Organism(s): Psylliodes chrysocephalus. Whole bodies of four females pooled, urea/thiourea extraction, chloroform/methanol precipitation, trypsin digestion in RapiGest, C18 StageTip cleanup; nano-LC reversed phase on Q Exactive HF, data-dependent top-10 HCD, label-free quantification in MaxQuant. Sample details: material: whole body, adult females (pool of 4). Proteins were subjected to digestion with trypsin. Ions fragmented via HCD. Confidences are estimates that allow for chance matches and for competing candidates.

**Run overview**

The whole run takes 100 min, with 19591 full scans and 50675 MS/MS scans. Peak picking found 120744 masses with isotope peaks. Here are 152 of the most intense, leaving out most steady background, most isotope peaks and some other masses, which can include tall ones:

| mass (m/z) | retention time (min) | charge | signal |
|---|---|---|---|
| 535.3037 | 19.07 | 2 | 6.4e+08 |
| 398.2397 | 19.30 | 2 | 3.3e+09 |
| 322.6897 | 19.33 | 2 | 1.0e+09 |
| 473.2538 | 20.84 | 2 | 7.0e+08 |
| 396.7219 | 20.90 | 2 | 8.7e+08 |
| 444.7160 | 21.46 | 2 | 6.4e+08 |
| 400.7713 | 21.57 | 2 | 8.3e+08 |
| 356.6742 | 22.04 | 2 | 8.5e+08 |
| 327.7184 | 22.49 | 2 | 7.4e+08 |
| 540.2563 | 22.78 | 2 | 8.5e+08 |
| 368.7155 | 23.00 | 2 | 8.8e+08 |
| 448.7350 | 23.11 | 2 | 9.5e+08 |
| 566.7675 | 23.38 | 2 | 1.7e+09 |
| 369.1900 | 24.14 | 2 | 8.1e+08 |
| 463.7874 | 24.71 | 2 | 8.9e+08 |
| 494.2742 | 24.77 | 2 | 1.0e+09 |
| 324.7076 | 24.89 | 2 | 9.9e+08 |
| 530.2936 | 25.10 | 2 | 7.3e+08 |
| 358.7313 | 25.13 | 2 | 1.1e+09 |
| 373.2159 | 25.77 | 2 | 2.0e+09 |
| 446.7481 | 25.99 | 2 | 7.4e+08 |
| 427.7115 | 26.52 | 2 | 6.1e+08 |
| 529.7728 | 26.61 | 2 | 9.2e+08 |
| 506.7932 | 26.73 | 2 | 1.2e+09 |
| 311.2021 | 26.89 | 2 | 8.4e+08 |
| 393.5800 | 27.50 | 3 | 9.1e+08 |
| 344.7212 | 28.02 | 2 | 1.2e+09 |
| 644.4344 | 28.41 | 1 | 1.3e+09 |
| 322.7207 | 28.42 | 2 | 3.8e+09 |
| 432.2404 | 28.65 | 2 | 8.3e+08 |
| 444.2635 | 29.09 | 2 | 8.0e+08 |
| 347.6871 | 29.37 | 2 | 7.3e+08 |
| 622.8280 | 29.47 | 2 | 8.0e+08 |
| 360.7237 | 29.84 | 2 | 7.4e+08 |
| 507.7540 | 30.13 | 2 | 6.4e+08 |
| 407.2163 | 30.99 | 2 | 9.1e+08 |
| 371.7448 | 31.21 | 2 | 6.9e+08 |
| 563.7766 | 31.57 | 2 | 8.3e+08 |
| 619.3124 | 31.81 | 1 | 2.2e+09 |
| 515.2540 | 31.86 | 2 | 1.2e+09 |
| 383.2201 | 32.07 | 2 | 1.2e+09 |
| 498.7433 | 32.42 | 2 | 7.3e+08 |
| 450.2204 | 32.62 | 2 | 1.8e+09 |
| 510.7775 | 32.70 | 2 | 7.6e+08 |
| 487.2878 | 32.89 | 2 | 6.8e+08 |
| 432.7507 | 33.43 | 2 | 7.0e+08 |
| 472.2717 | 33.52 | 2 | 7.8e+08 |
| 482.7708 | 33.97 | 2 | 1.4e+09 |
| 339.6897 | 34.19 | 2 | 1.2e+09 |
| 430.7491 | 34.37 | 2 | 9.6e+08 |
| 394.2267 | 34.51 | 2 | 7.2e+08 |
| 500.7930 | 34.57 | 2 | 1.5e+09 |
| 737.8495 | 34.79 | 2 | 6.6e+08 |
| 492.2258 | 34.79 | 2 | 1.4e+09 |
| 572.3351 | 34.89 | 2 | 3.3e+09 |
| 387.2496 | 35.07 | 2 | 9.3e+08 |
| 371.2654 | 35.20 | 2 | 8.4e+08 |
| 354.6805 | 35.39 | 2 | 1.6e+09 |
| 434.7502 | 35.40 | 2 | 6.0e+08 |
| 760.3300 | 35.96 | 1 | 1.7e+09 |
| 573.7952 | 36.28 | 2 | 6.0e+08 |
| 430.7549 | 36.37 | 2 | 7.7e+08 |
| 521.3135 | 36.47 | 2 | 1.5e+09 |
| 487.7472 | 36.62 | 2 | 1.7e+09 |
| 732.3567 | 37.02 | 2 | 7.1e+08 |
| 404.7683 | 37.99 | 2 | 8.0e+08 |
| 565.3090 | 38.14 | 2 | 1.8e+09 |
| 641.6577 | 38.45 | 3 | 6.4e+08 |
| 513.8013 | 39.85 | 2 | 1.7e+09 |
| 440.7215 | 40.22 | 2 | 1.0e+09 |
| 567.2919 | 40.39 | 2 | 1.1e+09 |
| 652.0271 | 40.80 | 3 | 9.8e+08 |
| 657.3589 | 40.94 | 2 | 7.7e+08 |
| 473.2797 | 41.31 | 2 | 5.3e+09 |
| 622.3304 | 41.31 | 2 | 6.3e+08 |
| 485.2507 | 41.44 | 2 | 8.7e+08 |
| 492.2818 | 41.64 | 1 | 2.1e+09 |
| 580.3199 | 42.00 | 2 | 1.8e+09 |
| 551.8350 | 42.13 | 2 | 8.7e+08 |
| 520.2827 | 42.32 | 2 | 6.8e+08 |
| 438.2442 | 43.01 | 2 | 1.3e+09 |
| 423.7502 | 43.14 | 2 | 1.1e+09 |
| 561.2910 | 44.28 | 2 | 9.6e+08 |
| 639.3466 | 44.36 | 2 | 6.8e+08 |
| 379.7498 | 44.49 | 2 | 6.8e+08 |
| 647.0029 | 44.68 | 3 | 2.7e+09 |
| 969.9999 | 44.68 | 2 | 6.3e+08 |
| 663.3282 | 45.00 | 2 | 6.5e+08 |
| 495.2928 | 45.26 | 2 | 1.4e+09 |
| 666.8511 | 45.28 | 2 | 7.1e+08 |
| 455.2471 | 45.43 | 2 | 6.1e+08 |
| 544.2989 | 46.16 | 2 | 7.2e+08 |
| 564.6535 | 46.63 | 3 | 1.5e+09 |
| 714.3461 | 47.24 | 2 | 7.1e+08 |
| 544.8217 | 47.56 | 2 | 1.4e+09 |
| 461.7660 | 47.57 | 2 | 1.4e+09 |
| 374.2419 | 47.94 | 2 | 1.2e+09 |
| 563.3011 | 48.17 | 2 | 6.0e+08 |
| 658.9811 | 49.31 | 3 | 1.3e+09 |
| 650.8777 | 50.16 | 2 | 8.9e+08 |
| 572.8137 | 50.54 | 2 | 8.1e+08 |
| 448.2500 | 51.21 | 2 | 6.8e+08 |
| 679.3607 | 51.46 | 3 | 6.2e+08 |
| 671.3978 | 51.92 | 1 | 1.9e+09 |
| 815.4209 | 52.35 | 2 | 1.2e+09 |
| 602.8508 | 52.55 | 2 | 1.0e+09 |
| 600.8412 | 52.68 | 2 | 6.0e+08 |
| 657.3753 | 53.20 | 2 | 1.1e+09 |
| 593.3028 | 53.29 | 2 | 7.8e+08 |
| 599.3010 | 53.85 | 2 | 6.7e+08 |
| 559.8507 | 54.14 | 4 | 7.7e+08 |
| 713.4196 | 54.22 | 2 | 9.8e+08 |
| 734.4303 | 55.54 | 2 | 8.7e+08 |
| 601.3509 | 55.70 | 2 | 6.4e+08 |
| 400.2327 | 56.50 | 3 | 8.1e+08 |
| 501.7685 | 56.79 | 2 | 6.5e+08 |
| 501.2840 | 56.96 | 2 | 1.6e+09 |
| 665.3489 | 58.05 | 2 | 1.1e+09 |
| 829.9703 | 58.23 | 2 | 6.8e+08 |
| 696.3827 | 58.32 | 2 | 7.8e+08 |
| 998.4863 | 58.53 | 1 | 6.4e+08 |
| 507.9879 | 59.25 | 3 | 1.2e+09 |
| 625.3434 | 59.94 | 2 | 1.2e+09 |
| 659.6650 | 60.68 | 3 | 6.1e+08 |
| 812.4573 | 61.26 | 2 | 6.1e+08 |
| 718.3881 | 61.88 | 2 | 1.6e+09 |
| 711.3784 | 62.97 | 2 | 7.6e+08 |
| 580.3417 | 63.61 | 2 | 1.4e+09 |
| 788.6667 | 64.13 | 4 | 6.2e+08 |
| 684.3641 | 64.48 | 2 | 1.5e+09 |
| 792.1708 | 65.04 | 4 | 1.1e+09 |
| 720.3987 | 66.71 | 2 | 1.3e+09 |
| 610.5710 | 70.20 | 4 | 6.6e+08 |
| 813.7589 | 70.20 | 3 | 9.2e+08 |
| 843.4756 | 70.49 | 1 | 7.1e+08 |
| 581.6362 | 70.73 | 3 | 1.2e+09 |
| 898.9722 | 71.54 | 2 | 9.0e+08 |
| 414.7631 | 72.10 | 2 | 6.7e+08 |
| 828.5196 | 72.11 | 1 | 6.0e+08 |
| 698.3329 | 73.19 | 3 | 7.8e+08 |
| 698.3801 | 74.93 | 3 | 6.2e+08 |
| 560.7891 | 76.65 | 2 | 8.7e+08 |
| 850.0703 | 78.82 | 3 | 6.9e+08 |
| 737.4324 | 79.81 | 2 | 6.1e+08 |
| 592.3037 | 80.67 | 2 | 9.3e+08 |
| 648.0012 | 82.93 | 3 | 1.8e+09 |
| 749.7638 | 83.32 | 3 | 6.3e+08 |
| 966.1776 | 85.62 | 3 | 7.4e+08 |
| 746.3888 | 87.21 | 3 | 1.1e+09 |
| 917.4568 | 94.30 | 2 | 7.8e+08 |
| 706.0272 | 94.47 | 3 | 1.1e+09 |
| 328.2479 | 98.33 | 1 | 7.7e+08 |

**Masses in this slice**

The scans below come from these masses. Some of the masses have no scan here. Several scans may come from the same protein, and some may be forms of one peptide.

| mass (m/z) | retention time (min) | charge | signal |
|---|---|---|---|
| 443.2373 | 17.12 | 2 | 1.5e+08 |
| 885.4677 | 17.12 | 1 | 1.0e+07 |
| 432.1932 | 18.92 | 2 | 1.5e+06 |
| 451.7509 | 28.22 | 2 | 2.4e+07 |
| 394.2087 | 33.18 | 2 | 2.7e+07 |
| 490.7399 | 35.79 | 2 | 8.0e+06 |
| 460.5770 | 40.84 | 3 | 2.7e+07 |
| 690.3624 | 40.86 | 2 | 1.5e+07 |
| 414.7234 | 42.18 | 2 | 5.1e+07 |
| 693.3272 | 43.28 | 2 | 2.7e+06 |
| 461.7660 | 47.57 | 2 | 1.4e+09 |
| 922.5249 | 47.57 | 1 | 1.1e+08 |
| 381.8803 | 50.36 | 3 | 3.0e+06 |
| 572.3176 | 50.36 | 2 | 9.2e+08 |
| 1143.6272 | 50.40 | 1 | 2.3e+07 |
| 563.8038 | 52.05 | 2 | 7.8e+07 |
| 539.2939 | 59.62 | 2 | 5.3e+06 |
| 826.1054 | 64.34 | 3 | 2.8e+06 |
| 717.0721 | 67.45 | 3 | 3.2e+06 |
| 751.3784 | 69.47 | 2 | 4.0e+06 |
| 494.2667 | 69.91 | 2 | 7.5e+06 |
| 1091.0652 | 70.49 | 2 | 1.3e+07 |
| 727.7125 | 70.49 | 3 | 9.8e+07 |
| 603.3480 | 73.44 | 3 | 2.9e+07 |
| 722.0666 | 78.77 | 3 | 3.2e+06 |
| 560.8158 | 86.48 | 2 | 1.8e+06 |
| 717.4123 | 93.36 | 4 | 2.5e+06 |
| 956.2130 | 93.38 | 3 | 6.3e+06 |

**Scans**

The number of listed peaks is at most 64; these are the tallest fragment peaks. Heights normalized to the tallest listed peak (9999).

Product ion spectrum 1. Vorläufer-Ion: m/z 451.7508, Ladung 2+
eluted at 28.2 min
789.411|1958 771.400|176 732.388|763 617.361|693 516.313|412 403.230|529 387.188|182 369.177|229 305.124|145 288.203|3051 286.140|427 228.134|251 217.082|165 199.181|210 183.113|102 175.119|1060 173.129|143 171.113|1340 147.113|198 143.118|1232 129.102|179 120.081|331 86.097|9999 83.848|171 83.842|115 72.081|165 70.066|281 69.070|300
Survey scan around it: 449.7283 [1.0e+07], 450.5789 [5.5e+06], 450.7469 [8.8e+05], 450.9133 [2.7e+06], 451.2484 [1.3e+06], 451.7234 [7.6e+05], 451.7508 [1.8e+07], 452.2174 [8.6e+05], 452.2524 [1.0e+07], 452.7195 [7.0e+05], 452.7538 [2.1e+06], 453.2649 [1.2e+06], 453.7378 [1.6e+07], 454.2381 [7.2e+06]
Fragment assignments:
175.119	y1
288.203	y2
617.361	y5
732.388	y6
789.411	y7
171.113	b2
286.140	b3
771.400	y7-H2O
143.118	a2
86.097	immonium L/I
Interpretation: LGDSLELR - 85%

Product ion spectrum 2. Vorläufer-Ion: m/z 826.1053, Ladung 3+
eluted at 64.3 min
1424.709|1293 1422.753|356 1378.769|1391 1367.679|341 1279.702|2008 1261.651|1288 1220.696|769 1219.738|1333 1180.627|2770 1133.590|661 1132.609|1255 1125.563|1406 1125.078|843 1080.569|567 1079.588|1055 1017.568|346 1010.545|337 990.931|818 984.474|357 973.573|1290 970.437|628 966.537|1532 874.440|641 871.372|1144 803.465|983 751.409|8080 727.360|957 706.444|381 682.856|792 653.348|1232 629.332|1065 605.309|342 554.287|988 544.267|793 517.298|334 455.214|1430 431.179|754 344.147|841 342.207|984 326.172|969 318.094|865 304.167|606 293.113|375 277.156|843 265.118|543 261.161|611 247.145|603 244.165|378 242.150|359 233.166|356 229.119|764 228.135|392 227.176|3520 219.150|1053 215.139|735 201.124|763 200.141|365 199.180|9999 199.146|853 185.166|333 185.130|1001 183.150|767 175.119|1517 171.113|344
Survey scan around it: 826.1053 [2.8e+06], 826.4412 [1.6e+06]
Fragment assignments:
517.298	y4
751.409	y6
1079.588	y9
1180.627	y10
1279.702	y11
1378.769	y12
966.537	y17^2
1125.078	y20^2
227.176	b2
342.207	b3
544.267	b5
199.180	a2
199.146	int(VV)
201.124	int(VT)
215.139	int(TI)
229.119	int(ID)
242.150	int(LQ)
318.094	int(DDS)
326.172	int(PID)
344.147	int(IDD)
431.179	int(IDDS)
455.214	int(PIDE)
554.287	int(PIDEV)
605.309	int(PHELQ)
653.348	int(PIDEVV)
Interpretation: LIDDSPIDEVVVTNTIPHELQK selected as M+1 - 90%

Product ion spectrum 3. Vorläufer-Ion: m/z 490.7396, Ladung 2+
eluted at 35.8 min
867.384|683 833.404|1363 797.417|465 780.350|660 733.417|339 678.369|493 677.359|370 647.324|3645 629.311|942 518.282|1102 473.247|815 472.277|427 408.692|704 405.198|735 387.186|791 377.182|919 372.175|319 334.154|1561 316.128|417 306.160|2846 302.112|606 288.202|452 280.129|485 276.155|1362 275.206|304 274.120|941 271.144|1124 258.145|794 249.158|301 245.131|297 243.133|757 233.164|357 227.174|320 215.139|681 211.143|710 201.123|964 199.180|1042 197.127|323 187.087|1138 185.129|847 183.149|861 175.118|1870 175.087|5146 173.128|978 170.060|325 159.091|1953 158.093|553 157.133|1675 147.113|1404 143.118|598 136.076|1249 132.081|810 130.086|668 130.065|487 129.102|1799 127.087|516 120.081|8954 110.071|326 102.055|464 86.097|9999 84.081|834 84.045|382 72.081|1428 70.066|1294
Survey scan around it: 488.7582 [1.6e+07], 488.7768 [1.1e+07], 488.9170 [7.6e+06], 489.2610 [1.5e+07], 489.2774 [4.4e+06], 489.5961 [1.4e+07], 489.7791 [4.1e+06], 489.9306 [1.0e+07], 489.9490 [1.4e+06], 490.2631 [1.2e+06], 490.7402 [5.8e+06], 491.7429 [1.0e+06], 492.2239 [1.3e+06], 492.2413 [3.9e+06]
Fragment assignments:
147.113	y1
276.155	y2
405.198	y3
518.282	y4
647.324	y5
833.404	y6
334.154	b2
129.102	y1-H2O
130.086	y1-NH3
258.145	y2-H2O
387.186	y3-H2O
629.311	y5-H2O
408.692	y6-NH3^2
306.160	a2
215.139	int(EI-CO)
243.133	int(EI)
316.128	int(WE)
372.175	int(EIE)
84.045	immonium E-H2O
84.081	immonium K-NH3
86.097	immonium L/I
102.055	immonium E
120.081	immonium F
159.091	immonium W
Interpretation: FWEIEEK - 99%

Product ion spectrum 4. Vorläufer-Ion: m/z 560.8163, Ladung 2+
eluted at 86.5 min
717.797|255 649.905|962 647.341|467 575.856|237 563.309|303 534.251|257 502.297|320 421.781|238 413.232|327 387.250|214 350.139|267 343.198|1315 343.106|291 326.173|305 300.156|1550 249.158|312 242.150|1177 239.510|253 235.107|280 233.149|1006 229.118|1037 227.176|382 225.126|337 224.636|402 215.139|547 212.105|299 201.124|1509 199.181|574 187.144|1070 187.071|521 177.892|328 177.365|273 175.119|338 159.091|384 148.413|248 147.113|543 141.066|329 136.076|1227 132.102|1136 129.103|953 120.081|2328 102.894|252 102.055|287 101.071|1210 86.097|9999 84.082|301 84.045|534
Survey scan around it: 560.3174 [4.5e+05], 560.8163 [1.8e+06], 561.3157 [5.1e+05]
Fragment assignments:
132.102	y1
233.149	y2
187.071	b2
300.156	b3
647.341	b6
215.139	y2-H2O
343.198	y3-H2O
199.181	int(LI-CO)
201.124	int(DL-CO)
227.176	int(LI)
229.118	int(DL)
235.107	int(AY)
242.150	int(LQ)
84.045	immonium Q-NH3
86.097	immonium L/I
101.071	immonium Q
136.076	immonium Y
Interpretation: ADLIAYLQTI - 85%

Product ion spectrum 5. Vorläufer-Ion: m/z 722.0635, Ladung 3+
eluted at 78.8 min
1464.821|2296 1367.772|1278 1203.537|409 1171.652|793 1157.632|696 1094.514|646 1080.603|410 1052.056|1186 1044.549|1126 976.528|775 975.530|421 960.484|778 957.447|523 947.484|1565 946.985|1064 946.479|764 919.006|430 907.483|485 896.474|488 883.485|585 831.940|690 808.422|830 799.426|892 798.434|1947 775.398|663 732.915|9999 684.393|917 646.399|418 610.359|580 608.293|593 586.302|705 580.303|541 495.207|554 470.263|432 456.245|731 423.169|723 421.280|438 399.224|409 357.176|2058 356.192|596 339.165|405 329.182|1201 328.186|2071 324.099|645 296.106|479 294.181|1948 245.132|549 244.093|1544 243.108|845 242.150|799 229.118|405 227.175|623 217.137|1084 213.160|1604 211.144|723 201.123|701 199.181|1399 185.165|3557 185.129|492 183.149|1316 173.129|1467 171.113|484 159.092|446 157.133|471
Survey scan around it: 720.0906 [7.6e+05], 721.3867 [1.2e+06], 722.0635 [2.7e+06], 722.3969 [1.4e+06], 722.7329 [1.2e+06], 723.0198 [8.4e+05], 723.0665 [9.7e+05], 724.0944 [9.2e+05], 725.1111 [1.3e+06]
Fragment assignments:
294.181	y2
808.422	y7
907.483	y8
1044.549	y9
1157.632	y10
1367.772	y12
684.393	y12^2
1464.821	y13
732.915	y13^2
798.434	y14^2
883.485	y16^2
919.006	y17^2
976.528	y18^2
213.160	b2
328.186	b3
399.224	b4
456.245	b5
339.165	y6-H2O^2
185.165	a2
171.113	int(GI)
183.149	int(PL-CO)
199.181	int(LL-CO)
201.123	int(LD-CO)
211.144	int(PL)
217.137	int(IM-CO)
227.175	int(LL)
229.118	int(LD)
242.150	int(LQ)
244.093	int(DAG)
245.132	int(IM)
357.176	int(LDAG)
421.280	int(PPLL)
Interpretation: VLDAGIMPPLLHVLQTGDFK - 99%

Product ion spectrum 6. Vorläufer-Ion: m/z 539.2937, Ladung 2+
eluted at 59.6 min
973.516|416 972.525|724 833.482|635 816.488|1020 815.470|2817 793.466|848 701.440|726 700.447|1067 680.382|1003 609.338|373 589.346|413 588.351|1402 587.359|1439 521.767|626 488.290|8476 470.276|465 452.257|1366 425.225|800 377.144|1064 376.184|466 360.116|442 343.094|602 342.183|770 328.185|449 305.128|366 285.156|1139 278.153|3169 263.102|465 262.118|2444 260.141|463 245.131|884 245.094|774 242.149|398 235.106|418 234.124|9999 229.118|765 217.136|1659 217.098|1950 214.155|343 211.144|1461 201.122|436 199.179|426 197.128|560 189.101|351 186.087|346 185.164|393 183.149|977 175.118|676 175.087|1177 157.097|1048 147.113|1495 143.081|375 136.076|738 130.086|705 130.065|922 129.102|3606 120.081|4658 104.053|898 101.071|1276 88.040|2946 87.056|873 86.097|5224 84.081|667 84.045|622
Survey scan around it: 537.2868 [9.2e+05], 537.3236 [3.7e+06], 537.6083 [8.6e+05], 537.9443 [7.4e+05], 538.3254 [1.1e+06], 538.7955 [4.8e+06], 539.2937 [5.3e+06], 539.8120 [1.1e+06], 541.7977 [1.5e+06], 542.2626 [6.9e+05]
Fragment assignments:
147.113	y1
278.153	y2
488.290	y4
587.359	y5
700.447	y6
815.470	y7
262.118	b2
377.144	b3
129.102	y1-H2O
130.086	y1-NH3
260.141	y2-H2O
470.276	y4-H2O
245.094	b2-NH3
360.116	b3-NH3
87.056	a1
234.124	a2
183.149	int(PI-CO)
197.128	int(VP)
201.122	int(DL-CO)
211.144	int(PI)
217.136	int(IM-CO)
229.118	int(DL)
235.106	int(FD-CO)
245.131	int(IM)
263.102	int(FD)
328.185	int(DLV)
342.183	int(PIM)
376.184	int(FDL)
84.081	immonium K-NH3
86.097	immonium L/I
88.040	immonium D
104.053	immonium M
120.081	immonium F
Interpretation: NFDLVPIMK selected as M+1 - 99%

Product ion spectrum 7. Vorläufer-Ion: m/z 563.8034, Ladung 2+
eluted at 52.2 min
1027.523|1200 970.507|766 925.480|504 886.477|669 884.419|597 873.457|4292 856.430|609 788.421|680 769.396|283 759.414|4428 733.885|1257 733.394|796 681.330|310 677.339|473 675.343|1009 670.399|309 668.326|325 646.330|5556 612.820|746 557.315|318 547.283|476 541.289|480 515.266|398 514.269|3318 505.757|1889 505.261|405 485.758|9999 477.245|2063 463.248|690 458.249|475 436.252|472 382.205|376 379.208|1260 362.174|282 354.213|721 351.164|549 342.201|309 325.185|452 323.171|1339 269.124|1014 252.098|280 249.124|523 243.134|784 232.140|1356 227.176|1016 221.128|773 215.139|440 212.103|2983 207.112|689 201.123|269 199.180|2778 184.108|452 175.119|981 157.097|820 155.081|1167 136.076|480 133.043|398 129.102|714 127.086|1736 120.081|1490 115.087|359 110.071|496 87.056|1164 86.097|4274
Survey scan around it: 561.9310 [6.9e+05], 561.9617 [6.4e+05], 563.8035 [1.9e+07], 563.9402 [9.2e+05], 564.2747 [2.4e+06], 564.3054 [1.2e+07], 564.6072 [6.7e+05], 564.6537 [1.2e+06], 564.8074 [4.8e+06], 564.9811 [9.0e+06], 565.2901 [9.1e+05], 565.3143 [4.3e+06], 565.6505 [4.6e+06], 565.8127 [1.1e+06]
Fragment assignments:
175.119	y1
232.140	y2
379.208	y3
646.330	y6
759.414	y7
873.457	y8
970.507	y9
485.758	y9^2
1027.523	y10
514.269	y10^2
157.097	b2
856.430	y8-NH3
477.245	y9-NH3^2
505.757	y10-NH3^2
351.164	b4-NH3
129.102	a2
127.086	int(GP-CO)
155.081	int(GP)
184.108	int(PN-CO)
212.103	int(PN)
269.124	int(GPN)
325.185	int(PNL)
382.205	int(GPNL)
86.097	immonium L/I
87.056	immonium N
120.081	immonium F
Interpretation: VGPNLN(-17.03)GLFGR - 70%

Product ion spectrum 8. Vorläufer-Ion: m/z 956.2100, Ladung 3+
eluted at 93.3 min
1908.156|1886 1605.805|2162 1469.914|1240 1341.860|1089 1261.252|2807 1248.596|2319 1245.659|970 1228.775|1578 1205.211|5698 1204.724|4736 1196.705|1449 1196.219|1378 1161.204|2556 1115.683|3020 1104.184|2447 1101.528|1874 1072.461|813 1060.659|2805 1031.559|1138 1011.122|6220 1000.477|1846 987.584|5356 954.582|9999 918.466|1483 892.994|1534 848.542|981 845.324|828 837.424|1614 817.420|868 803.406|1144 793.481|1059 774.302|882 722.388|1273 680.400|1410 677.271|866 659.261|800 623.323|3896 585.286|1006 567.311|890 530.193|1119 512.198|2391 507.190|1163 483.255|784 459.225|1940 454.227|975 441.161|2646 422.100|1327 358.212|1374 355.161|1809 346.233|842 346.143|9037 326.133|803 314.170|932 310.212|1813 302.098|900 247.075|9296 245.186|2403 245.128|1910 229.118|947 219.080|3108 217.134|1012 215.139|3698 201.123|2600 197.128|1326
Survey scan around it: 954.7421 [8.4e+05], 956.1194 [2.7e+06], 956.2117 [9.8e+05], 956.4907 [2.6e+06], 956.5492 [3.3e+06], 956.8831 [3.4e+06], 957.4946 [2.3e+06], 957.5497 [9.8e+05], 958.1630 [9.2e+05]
Fragment assignments:
987.584	y9
1115.683	y10
1228.775	y11
1341.860	y12
1469.914	y13
848.542	y15^2
1908.156	y17
954.582	y17^2
1011.122	y18^2
1060.659	y19^2
1104.184	y20^2
1161.204	y21^2
1204.724	y22^2
1261.252	y23^2
247.075	b2
346.143	b3
459.225	b4
1196.219	y22-NH3^2
219.080	a2
201.123	int(LS)
229.118	int(DL)
310.212	int(VLP)
567.311	int(PDLLQ)
680.400	int(PDLLQL)
Interpretation: DMVLSNSVLPDLLQLIKPTTSLSLLR - 90%

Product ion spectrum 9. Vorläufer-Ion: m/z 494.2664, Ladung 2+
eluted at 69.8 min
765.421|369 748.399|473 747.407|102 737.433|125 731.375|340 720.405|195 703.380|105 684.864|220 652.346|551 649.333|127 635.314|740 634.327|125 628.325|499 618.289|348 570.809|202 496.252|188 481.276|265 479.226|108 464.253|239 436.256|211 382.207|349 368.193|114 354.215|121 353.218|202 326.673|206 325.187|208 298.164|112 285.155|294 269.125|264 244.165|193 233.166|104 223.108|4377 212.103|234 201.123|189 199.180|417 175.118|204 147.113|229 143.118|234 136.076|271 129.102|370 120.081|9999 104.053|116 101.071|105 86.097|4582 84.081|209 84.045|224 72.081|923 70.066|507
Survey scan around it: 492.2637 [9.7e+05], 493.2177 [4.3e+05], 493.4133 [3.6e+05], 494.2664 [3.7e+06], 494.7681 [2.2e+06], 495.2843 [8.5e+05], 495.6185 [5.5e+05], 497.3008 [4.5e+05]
Fragment assignments:
223.108	y2
368.193	b4
481.276	b5
652.346	b7
765.421	b8
464.253	b5-NH3
634.327	b7-H2O
635.314	b7-NH3
747.407	b8-H2O
748.399	b8-NH3
129.102	a2
737.433	a8
212.103	int(PN)
269.125	int(GPN)
285.155	int(LNG)
325.187	int(PNL)
382.207	int(GPNL)
496.252	int(PNLNG)
70.066	immonium P
72.081	immonium V
86.097	immonium L/I
120.081	immonium F
Interpretation: VGPNLNGLFG - 65%

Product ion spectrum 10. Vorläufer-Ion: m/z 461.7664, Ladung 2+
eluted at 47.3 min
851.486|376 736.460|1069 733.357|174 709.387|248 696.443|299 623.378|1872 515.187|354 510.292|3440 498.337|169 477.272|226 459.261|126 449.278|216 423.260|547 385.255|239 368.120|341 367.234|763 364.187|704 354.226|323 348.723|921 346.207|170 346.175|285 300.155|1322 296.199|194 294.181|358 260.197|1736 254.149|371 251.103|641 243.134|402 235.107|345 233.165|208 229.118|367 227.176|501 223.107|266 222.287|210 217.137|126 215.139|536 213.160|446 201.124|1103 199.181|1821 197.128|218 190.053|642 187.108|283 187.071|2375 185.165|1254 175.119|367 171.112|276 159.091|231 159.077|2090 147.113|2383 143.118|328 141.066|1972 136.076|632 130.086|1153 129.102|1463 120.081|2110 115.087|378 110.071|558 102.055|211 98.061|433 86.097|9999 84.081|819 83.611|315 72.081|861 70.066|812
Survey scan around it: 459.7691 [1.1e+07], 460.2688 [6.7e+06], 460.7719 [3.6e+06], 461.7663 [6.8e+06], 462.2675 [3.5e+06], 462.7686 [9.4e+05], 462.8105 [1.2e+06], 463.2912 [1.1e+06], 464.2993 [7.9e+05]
Fragment assignments:
147.113	y1
260.197	y2
423.260	y3
510.292	y4
623.378	y5
736.460	y6
851.486	y7
187.071	b2
300.155	b3
129.102	y1-H2O
130.086	y1-NH3
159.077	a2
199.181	int(LI-CO)
201.124	int(IS)
223.107	int(SY-CO)
227.176	int(LI)
229.118	int(DL)
251.103	int(SY)
346.175	int(ISY-H2O)
364.187	int(ISY)
477.272	int(LISY)
84.081	immonium K-NH3
86.097	immonium L/I
136.076	immonium Y
Interpretation: ADLISYLK - 99%

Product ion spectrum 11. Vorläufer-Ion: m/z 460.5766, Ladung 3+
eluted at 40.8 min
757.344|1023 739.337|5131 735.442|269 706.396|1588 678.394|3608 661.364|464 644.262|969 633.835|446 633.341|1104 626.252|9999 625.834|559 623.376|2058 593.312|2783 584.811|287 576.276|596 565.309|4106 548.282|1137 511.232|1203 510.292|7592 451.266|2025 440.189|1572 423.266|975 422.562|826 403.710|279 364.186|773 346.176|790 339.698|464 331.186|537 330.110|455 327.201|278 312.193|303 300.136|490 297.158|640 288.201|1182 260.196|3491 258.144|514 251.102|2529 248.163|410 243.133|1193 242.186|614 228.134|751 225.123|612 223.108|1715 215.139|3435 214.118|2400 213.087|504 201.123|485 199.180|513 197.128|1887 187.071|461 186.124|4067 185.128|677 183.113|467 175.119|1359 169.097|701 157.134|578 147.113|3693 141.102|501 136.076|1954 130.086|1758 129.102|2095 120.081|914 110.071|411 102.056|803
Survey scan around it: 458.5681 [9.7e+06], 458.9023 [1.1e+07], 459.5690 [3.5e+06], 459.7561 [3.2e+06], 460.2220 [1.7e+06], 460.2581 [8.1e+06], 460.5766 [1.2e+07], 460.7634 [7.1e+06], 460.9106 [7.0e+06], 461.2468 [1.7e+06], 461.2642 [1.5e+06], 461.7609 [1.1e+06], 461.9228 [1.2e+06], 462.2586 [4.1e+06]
Compared with scan 10, this peptide measures about 457.19 Da heavier. The peaks in common include that scan's y1, y2, y4 and y5. Moved by the same mass: that scan's b2 to 644.262 (b6 here), b3 to 757.344 (b7 here).
Fragment assignments:
147.113	y1
260.196	y2
510.292	y4
623.376	y5
312.193	y5^2
625.834	y11^2
187.071	b2
644.262	b6
757.344	b7
129.102	y1-H2O
130.086	y1-NH3
242.186	y2-H2O
440.189	b4-H2O
626.252	b6-H2O
739.337	b7-H2O
102.056	a1
183.113	int(IS-H2O)
201.123	int(IS)
223.108	int(SY-CO)
251.102	int(SY)
346.176	int(ISY-H2O)
364.186	int(ISY)
136.076	immonium Y
Interpretation: EGDRADLISYLK - 98%

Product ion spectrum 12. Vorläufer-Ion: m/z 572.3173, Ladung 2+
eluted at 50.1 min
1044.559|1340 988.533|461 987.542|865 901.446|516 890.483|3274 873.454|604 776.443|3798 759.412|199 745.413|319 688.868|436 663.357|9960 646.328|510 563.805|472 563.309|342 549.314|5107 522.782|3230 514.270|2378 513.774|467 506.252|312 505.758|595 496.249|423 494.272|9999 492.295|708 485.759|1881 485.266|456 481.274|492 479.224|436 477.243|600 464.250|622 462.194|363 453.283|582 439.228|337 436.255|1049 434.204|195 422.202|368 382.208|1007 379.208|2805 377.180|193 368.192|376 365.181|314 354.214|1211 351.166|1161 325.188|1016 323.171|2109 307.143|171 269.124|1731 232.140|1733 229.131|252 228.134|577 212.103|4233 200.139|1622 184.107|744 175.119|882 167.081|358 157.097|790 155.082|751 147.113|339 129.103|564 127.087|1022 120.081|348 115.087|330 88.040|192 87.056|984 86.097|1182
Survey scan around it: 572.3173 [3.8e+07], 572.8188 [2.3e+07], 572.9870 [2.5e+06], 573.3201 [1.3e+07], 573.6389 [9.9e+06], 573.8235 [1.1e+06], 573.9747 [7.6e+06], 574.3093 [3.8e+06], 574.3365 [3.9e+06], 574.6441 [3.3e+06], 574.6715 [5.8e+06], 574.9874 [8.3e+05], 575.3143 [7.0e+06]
Fragment assignments:
175.119	y1
232.140	y2
379.208	y3
492.295	y4
549.314	y5
663.357	y6
776.443	y7
890.483	y8
987.542	y9
494.272	y9^2
1044.559	y10
522.782	y10^2
157.097	b2
368.192	b4
481.274	b5
646.328	y6-NH3
759.412	y7-NH3
873.454	y8-NH3
485.759	y9-NH3^2
514.270	y10-NH3^2
351.166	b4-NH3
464.250	b5-NH3
129.103	a2
453.283	a5
563.309	p-H2O^2
563.805	p-NH3^2
127.087	int(GP-CO)
155.082	int(GP)
184.107	int(PN-CO)
200.139	int(NL-CO)
212.103	int(PN)
228.134	int(NL)
269.124	int(GPN)
325.188	int(PNL)
382.208	int(GPNL)
439.228	int(PNLN)
496.249	int(PNLNG)
86.097	immonium L/I
87.056	immonium N
120.081	immonium F
Interpretation: VGPNLNGLFGR - 99%

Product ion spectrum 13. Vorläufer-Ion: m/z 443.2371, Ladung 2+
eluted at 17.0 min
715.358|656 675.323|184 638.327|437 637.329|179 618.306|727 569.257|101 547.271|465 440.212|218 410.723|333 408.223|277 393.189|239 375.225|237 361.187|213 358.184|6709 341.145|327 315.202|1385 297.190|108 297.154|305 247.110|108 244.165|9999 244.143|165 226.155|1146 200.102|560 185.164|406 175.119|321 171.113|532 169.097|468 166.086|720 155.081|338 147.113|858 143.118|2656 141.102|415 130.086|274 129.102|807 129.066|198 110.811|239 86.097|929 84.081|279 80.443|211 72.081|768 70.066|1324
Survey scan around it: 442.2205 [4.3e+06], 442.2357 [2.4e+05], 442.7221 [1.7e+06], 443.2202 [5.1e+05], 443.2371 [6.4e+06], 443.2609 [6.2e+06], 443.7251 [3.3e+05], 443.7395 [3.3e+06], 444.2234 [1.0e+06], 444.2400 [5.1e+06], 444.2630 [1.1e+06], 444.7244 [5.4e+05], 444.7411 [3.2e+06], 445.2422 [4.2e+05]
Fragment assignments:
147.113	y1
375.225	y3
547.271	y5
618.306	y6
715.358	y7
358.184	y7^2
171.113	b2
129.102	y1-H2O
130.086	y1-NH3
143.118	a2
129.066	int(AG)
141.102	int(PA-CO)
169.097	int(PA)
341.145	int(PAGD)
440.212	int(PAGDV)
569.257	int(PAGDVE)
70.066	immonium P
72.081	immonium V
84.081	immonium K-NH3
86.097	immonium L/I
Interpretation: GIPAGDVEK - 98%

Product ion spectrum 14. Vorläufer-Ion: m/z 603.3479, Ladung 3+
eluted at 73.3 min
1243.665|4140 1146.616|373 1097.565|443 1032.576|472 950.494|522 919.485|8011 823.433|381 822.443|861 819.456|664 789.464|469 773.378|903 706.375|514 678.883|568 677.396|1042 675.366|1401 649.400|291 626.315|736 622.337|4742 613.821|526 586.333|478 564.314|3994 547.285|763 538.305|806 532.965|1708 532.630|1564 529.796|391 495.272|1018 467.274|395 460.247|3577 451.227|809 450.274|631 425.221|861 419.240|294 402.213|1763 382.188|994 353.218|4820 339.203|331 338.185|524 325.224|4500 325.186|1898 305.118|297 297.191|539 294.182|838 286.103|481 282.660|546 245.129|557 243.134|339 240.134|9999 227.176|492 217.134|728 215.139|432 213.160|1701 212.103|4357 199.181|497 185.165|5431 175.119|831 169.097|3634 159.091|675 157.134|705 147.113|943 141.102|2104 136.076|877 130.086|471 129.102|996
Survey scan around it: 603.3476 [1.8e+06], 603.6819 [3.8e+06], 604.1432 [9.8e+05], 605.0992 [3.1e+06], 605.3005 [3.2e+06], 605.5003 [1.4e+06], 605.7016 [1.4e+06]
Fragment assignments:
147.113	y1
294.182	y2
425.221	y3
538.305	y4
675.366	y5
338.185	y5^2
822.443	y6
919.485	y7
460.247	y7^2
1032.576	y8
1146.616	y9
1243.665	y10
622.337	y10^2
678.883	y11^2
532.630	y14^3
213.160	b2
129.102	y1-H2O
130.086	y1-NH3
613.821	y10-NH3^2
185.165	a2
240.134	int(PAA)
325.186	int(IPN)
339.203	int(VPAA)
353.218	int(PAAI)
382.188	int(PFH)
450.274	int(PAAIP)
495.272	int(IPFH)
564.314	int(PAAIPN)
626.315	int(PFHIM)
773.378	int(PFHIMF)
532.965	y14^3 isotope
Interpretation: LVPAAIPNIPFHIMFK - 99%

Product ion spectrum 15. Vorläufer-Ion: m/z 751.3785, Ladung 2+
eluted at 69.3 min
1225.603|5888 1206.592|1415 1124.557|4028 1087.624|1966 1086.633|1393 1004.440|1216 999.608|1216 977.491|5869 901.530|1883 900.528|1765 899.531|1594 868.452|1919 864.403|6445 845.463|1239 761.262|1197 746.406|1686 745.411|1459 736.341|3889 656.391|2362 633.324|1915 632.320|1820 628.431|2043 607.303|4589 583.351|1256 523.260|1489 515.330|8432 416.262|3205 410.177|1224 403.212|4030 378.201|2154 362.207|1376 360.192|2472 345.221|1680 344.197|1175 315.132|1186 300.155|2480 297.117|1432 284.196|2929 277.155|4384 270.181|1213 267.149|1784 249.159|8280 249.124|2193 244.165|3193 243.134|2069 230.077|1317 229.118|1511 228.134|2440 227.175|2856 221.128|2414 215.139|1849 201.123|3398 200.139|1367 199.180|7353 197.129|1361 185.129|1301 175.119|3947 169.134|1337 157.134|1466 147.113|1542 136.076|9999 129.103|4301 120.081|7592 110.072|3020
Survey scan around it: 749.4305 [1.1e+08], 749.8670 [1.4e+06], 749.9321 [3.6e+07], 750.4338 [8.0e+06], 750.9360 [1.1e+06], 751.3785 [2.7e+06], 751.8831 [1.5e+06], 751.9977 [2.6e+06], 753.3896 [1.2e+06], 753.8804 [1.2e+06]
Fragment assignments:
175.119	y1
403.212	y3
607.303	y5
736.341	y6
864.403	y7
977.491	y8
1124.557	y9
1225.603	y10
277.155	b2
378.201	b3
360.192	b3-H2O
249.159	a2
197.129	int(LT-H2O)
215.139	int(LT)
221.128	int(TF-CO)
249.124	int(TF)
297.117	int(QEG-H2O)
315.132	int(QEG)
344.197	int(LTF-H2O)
362.207	int(LTF)
120.081	immonium F
136.076	immonium Y
Interpretation: YLTFLQEGFPMR - 99%

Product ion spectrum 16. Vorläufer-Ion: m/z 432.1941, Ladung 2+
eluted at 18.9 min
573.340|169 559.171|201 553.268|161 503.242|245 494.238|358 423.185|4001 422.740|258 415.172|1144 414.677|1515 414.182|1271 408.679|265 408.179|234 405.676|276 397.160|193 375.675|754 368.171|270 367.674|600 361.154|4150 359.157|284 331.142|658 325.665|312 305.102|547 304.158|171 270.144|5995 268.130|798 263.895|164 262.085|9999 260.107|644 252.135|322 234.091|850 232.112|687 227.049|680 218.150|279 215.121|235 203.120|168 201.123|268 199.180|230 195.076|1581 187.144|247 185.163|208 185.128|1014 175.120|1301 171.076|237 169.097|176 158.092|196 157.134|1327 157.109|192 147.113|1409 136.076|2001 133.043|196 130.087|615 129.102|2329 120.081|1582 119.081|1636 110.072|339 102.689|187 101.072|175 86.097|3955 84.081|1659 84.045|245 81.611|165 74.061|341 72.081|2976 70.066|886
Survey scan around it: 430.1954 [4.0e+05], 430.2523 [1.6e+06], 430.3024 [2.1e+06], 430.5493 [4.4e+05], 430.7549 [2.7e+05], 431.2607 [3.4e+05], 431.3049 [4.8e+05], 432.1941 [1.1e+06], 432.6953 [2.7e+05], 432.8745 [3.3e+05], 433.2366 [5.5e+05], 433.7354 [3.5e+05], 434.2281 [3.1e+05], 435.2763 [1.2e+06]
Fragment assignments: none made
Interpretation: no peptide assigned

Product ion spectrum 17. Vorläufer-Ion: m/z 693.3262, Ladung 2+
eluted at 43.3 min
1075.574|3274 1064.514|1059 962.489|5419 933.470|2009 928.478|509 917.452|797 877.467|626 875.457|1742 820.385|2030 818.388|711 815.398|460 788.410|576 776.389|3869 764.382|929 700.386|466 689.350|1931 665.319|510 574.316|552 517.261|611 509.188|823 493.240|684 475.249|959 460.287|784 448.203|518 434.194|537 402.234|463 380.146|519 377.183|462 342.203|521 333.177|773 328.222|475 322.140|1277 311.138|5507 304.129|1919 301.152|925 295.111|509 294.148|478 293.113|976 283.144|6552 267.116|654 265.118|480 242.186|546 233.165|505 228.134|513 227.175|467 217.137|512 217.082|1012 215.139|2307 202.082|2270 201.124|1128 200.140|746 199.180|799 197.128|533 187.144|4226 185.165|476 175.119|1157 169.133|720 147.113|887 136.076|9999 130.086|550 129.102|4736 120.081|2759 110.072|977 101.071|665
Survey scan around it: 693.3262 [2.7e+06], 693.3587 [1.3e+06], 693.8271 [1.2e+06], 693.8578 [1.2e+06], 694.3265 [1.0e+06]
Fragment assignments:
147.113	y1
475.249	y4
574.316	y5
689.350	y6
820.385	y7
933.470	y8
1064.514	y9
322.140	b3
129.102	y1-H2O
130.086	y1-NH3
304.129	b3-H2O
294.148	a3
101.071	immonium Q
136.076	immonium Y
Interpretation: ASYMLMDVAQEK - 99%

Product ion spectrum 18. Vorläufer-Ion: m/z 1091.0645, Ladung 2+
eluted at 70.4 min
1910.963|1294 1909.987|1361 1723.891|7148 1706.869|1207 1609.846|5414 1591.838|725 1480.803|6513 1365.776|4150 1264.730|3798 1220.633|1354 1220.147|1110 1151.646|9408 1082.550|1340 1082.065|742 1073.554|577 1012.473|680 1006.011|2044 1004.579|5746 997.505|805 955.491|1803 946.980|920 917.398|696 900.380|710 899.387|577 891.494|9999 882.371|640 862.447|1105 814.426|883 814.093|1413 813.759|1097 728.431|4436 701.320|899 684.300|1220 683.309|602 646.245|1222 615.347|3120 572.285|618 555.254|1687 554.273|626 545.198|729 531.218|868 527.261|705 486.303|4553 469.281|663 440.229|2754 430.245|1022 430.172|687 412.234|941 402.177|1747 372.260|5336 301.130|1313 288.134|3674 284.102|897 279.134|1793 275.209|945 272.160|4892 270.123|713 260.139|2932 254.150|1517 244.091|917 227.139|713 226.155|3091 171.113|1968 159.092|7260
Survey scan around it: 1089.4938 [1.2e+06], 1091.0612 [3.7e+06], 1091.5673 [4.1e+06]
Fragment assignments:
275.209	y2
372.260	y3
486.303	y4
615.347	y5
728.431	y6
891.494	y7
1004.579	y8
1151.646	y9
1264.730	y10
1365.776	y11
1480.803	y12
1609.846	y13
1723.891	y14
862.447	y14^2
955.491	y15^2
1006.011	y16^2
171.113	b2
272.160	b3
572.285	b5
701.320	b6
917.398	b8
469.281	y4-NH3
1591.838	y13-H2O
1706.869	y14-NH3
946.980	y15-NH3^2
997.505	y16-NH3^2
254.150	b3-H2O
440.229	b4-H2O
554.273	b5-H2O
555.254	b5-NH3
683.309	b6-H2O
684.300	b6-NH3
899.387	b8-H2O
900.380	b8-NH3
1012.473	b9-H2O
1082.065	p-H2O^2
1082.550	p-NH3^2
226.155	int(PK)
244.091	int(NE)
260.139	int(TW-CO)
270.123	int(TW-H2O)
288.134	int(TW)
301.130	int(WN)
402.177	int(TWN)
430.172	int(WNE)
531.218	int(TWNE)
545.198	int(WNED)
159.092	immonium W
Interpretation: GITWNEDTLFIYLENPKK - 99%

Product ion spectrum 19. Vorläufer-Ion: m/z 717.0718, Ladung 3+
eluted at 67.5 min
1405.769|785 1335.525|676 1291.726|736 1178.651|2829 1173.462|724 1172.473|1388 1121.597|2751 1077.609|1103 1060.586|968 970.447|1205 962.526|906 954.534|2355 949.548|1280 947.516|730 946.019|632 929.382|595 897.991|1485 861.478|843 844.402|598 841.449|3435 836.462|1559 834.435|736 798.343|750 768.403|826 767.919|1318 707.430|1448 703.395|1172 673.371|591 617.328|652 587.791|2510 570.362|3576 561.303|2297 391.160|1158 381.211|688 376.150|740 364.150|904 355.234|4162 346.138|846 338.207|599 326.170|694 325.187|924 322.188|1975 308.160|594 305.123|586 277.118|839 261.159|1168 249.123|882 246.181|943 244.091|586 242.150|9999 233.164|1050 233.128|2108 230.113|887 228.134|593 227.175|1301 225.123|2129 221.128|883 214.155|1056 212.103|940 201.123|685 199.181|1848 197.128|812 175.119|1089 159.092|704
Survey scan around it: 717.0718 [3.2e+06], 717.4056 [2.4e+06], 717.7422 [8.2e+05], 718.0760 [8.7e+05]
Fragment assignments:
246.181	y2
570.362	y5
836.462	y7
949.548	y8
1077.609	y9
1178.651	y10
1291.726	y11
1405.769	y12
703.395	y12^2
767.919	y13^2
841.449	y14^2
897.991	y15^2
954.534	y16^2
242.150	b2
355.234	b3
1060.586	y9-NH3
946.019	y16-NH3^2
225.123	b2-NH3
338.207	b3-NH3
214.155	a2
199.181	int(LI-CO)
212.103	int(PN)
227.175	int(LI)
228.134	int(NL)
230.113	int(TQ)
233.164	int(IF-CO)
244.091	int(EN)
249.123	int(FE-CO)
261.159	int(IF)
277.118	int(FE)
325.187	int(PNI)
391.160	int(FEN)
Interpretation: IQLIFENLTQLEHPNIVK - 99%

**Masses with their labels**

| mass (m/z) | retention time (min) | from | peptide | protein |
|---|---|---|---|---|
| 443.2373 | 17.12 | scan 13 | GIPAGDVEK | Cytochrome c domain-containing protein (A0A9P0CIY4) |
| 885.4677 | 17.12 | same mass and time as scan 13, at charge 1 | GIPAGDVEK | Cytochrome c domain-containing protein (A0A9P0CIY4) |
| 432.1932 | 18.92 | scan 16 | not assigned | - |
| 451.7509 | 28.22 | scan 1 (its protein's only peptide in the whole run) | LGDSLELR | ATPase AAA-type core domain-containing protein (A0A9P0CYA7) (rests on one peptide) |
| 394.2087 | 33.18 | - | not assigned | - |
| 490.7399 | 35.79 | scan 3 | FWEIEEK | CRAL-TRIO domain-containing protein (A0A9P0GFM9) |
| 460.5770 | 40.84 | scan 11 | EGDRADLISYLK | Cytochrome c domain-containing protein (A0A9P0CIY4) |
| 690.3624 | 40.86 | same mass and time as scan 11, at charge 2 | EGDRADLISYLK | Cytochrome c domain-containing protein (A0A9P0CIY4) |
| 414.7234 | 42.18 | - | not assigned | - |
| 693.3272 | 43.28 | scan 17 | ASYMLMDVAQEK | CRAL-TRIO domain-containing protein (A0A9P0GFM9) |
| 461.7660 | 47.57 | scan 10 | ADLISYLK | Cytochrome c domain-containing protein (A0A9P0CIY4) |
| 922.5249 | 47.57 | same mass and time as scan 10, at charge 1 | ADLISYLK | Cytochrome c domain-containing protein (A0A9P0CIY4) |
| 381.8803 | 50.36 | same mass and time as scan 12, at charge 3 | VGPNLNGLFGR | Cytochrome c domain-containing protein (A0A9P0CIY4) |
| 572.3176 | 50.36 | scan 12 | VGPNLNGLFGR | Cytochrome c domain-containing protein (A0A9P0CIY4) |
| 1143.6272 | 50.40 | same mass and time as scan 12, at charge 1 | VGPNLNGLFGR | Cytochrome c domain-containing protein (A0A9P0CIY4) |
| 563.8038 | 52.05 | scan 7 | VGPNLN(-17.03)GLFGR (uncertain) | Cytochrome c domain-containing protein (A0A9P0CIY4), if the peptide is right |
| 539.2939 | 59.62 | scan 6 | NFDLVPIMK selected as M+1 | CRAL-TRIO domain-containing protein (A0A9P0GFM9) |
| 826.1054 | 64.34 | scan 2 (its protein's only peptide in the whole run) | LIDDSPIDEVVVTNTIPHELQK selected as M+1 | Ribose-phosphate pyrophosphokinase N-terminal domain-containing protein (A0A9P0G341) (rests on one peptide) |
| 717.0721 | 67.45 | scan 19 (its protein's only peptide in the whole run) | IQLIFENLTQLEHPNIVK | Nuclear receptor-binding protein homolog (A0A9P0D5K3) (rests on one peptide) |
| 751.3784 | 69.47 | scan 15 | YLTFLQEGFPMR | CRAL-TRIO domain-containing protein (A0A9P0GFM9) |
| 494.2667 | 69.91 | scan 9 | VGPNLNGLFG (uncertain) | Cytochrome c domain-containing protein (A0A9P0CIY4), if the peptide is right |
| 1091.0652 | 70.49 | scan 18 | GITWNEDTLFIYLENPKK | Cytochrome c domain-containing protein (A0A9P0CIY4) |
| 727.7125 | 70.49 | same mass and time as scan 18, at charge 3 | GITWNEDTLFIYLENPKK | Cytochrome c domain-containing protein (A0A9P0CIY4) |
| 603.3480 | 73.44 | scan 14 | LVPAAIPNIPFHIMFK | Minor histocompatibility antigen H13 (A0A9P0CP11) |
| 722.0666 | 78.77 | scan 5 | VLDAGIMPPLLHVLQTGDFK | Importin subunit alpha (A0A9P0CNH0) |
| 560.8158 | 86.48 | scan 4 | ADLIAYLQTI | a variant or close relative of Cytochrome c domain-containing protein (A0A9P0CIY4) |
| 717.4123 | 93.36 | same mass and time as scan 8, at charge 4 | DMVLSNSVLPDLLQLIKPTTSLSLLR | Importin subunit alpha (A0A9P0CNH0) |
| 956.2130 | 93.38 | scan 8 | DMVLSNSVLPDLLQLIKPTTSLSLLR | Importin subunit alpha (A0A9P0CNH0) |

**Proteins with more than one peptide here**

- Scans 3, 6, 15 and 17: 4 peptides of CRAL-TRIO domain-containing protein (PSYICH_LOCUS12282, A0A9P0GFM9). These scans cover residues 130-150, 181-192 and 273-279 of its 291 residues.
- Scans 4, 10, 11, 12, 13 and 18: 6 peptides of Cytochrome c domain-containing protein (PSYICH_LOCUS1919, A0A9P0CIY4) or of its close relatives. Scans 7 and 9 may belong here too.
- Scans 5 and 8: 2 peptides of Importin subunit alpha (PSYICH_LOCUS3533, A0A9P0CNH0). These scans cover residues 189-214 and 360-379 of its 517 residues.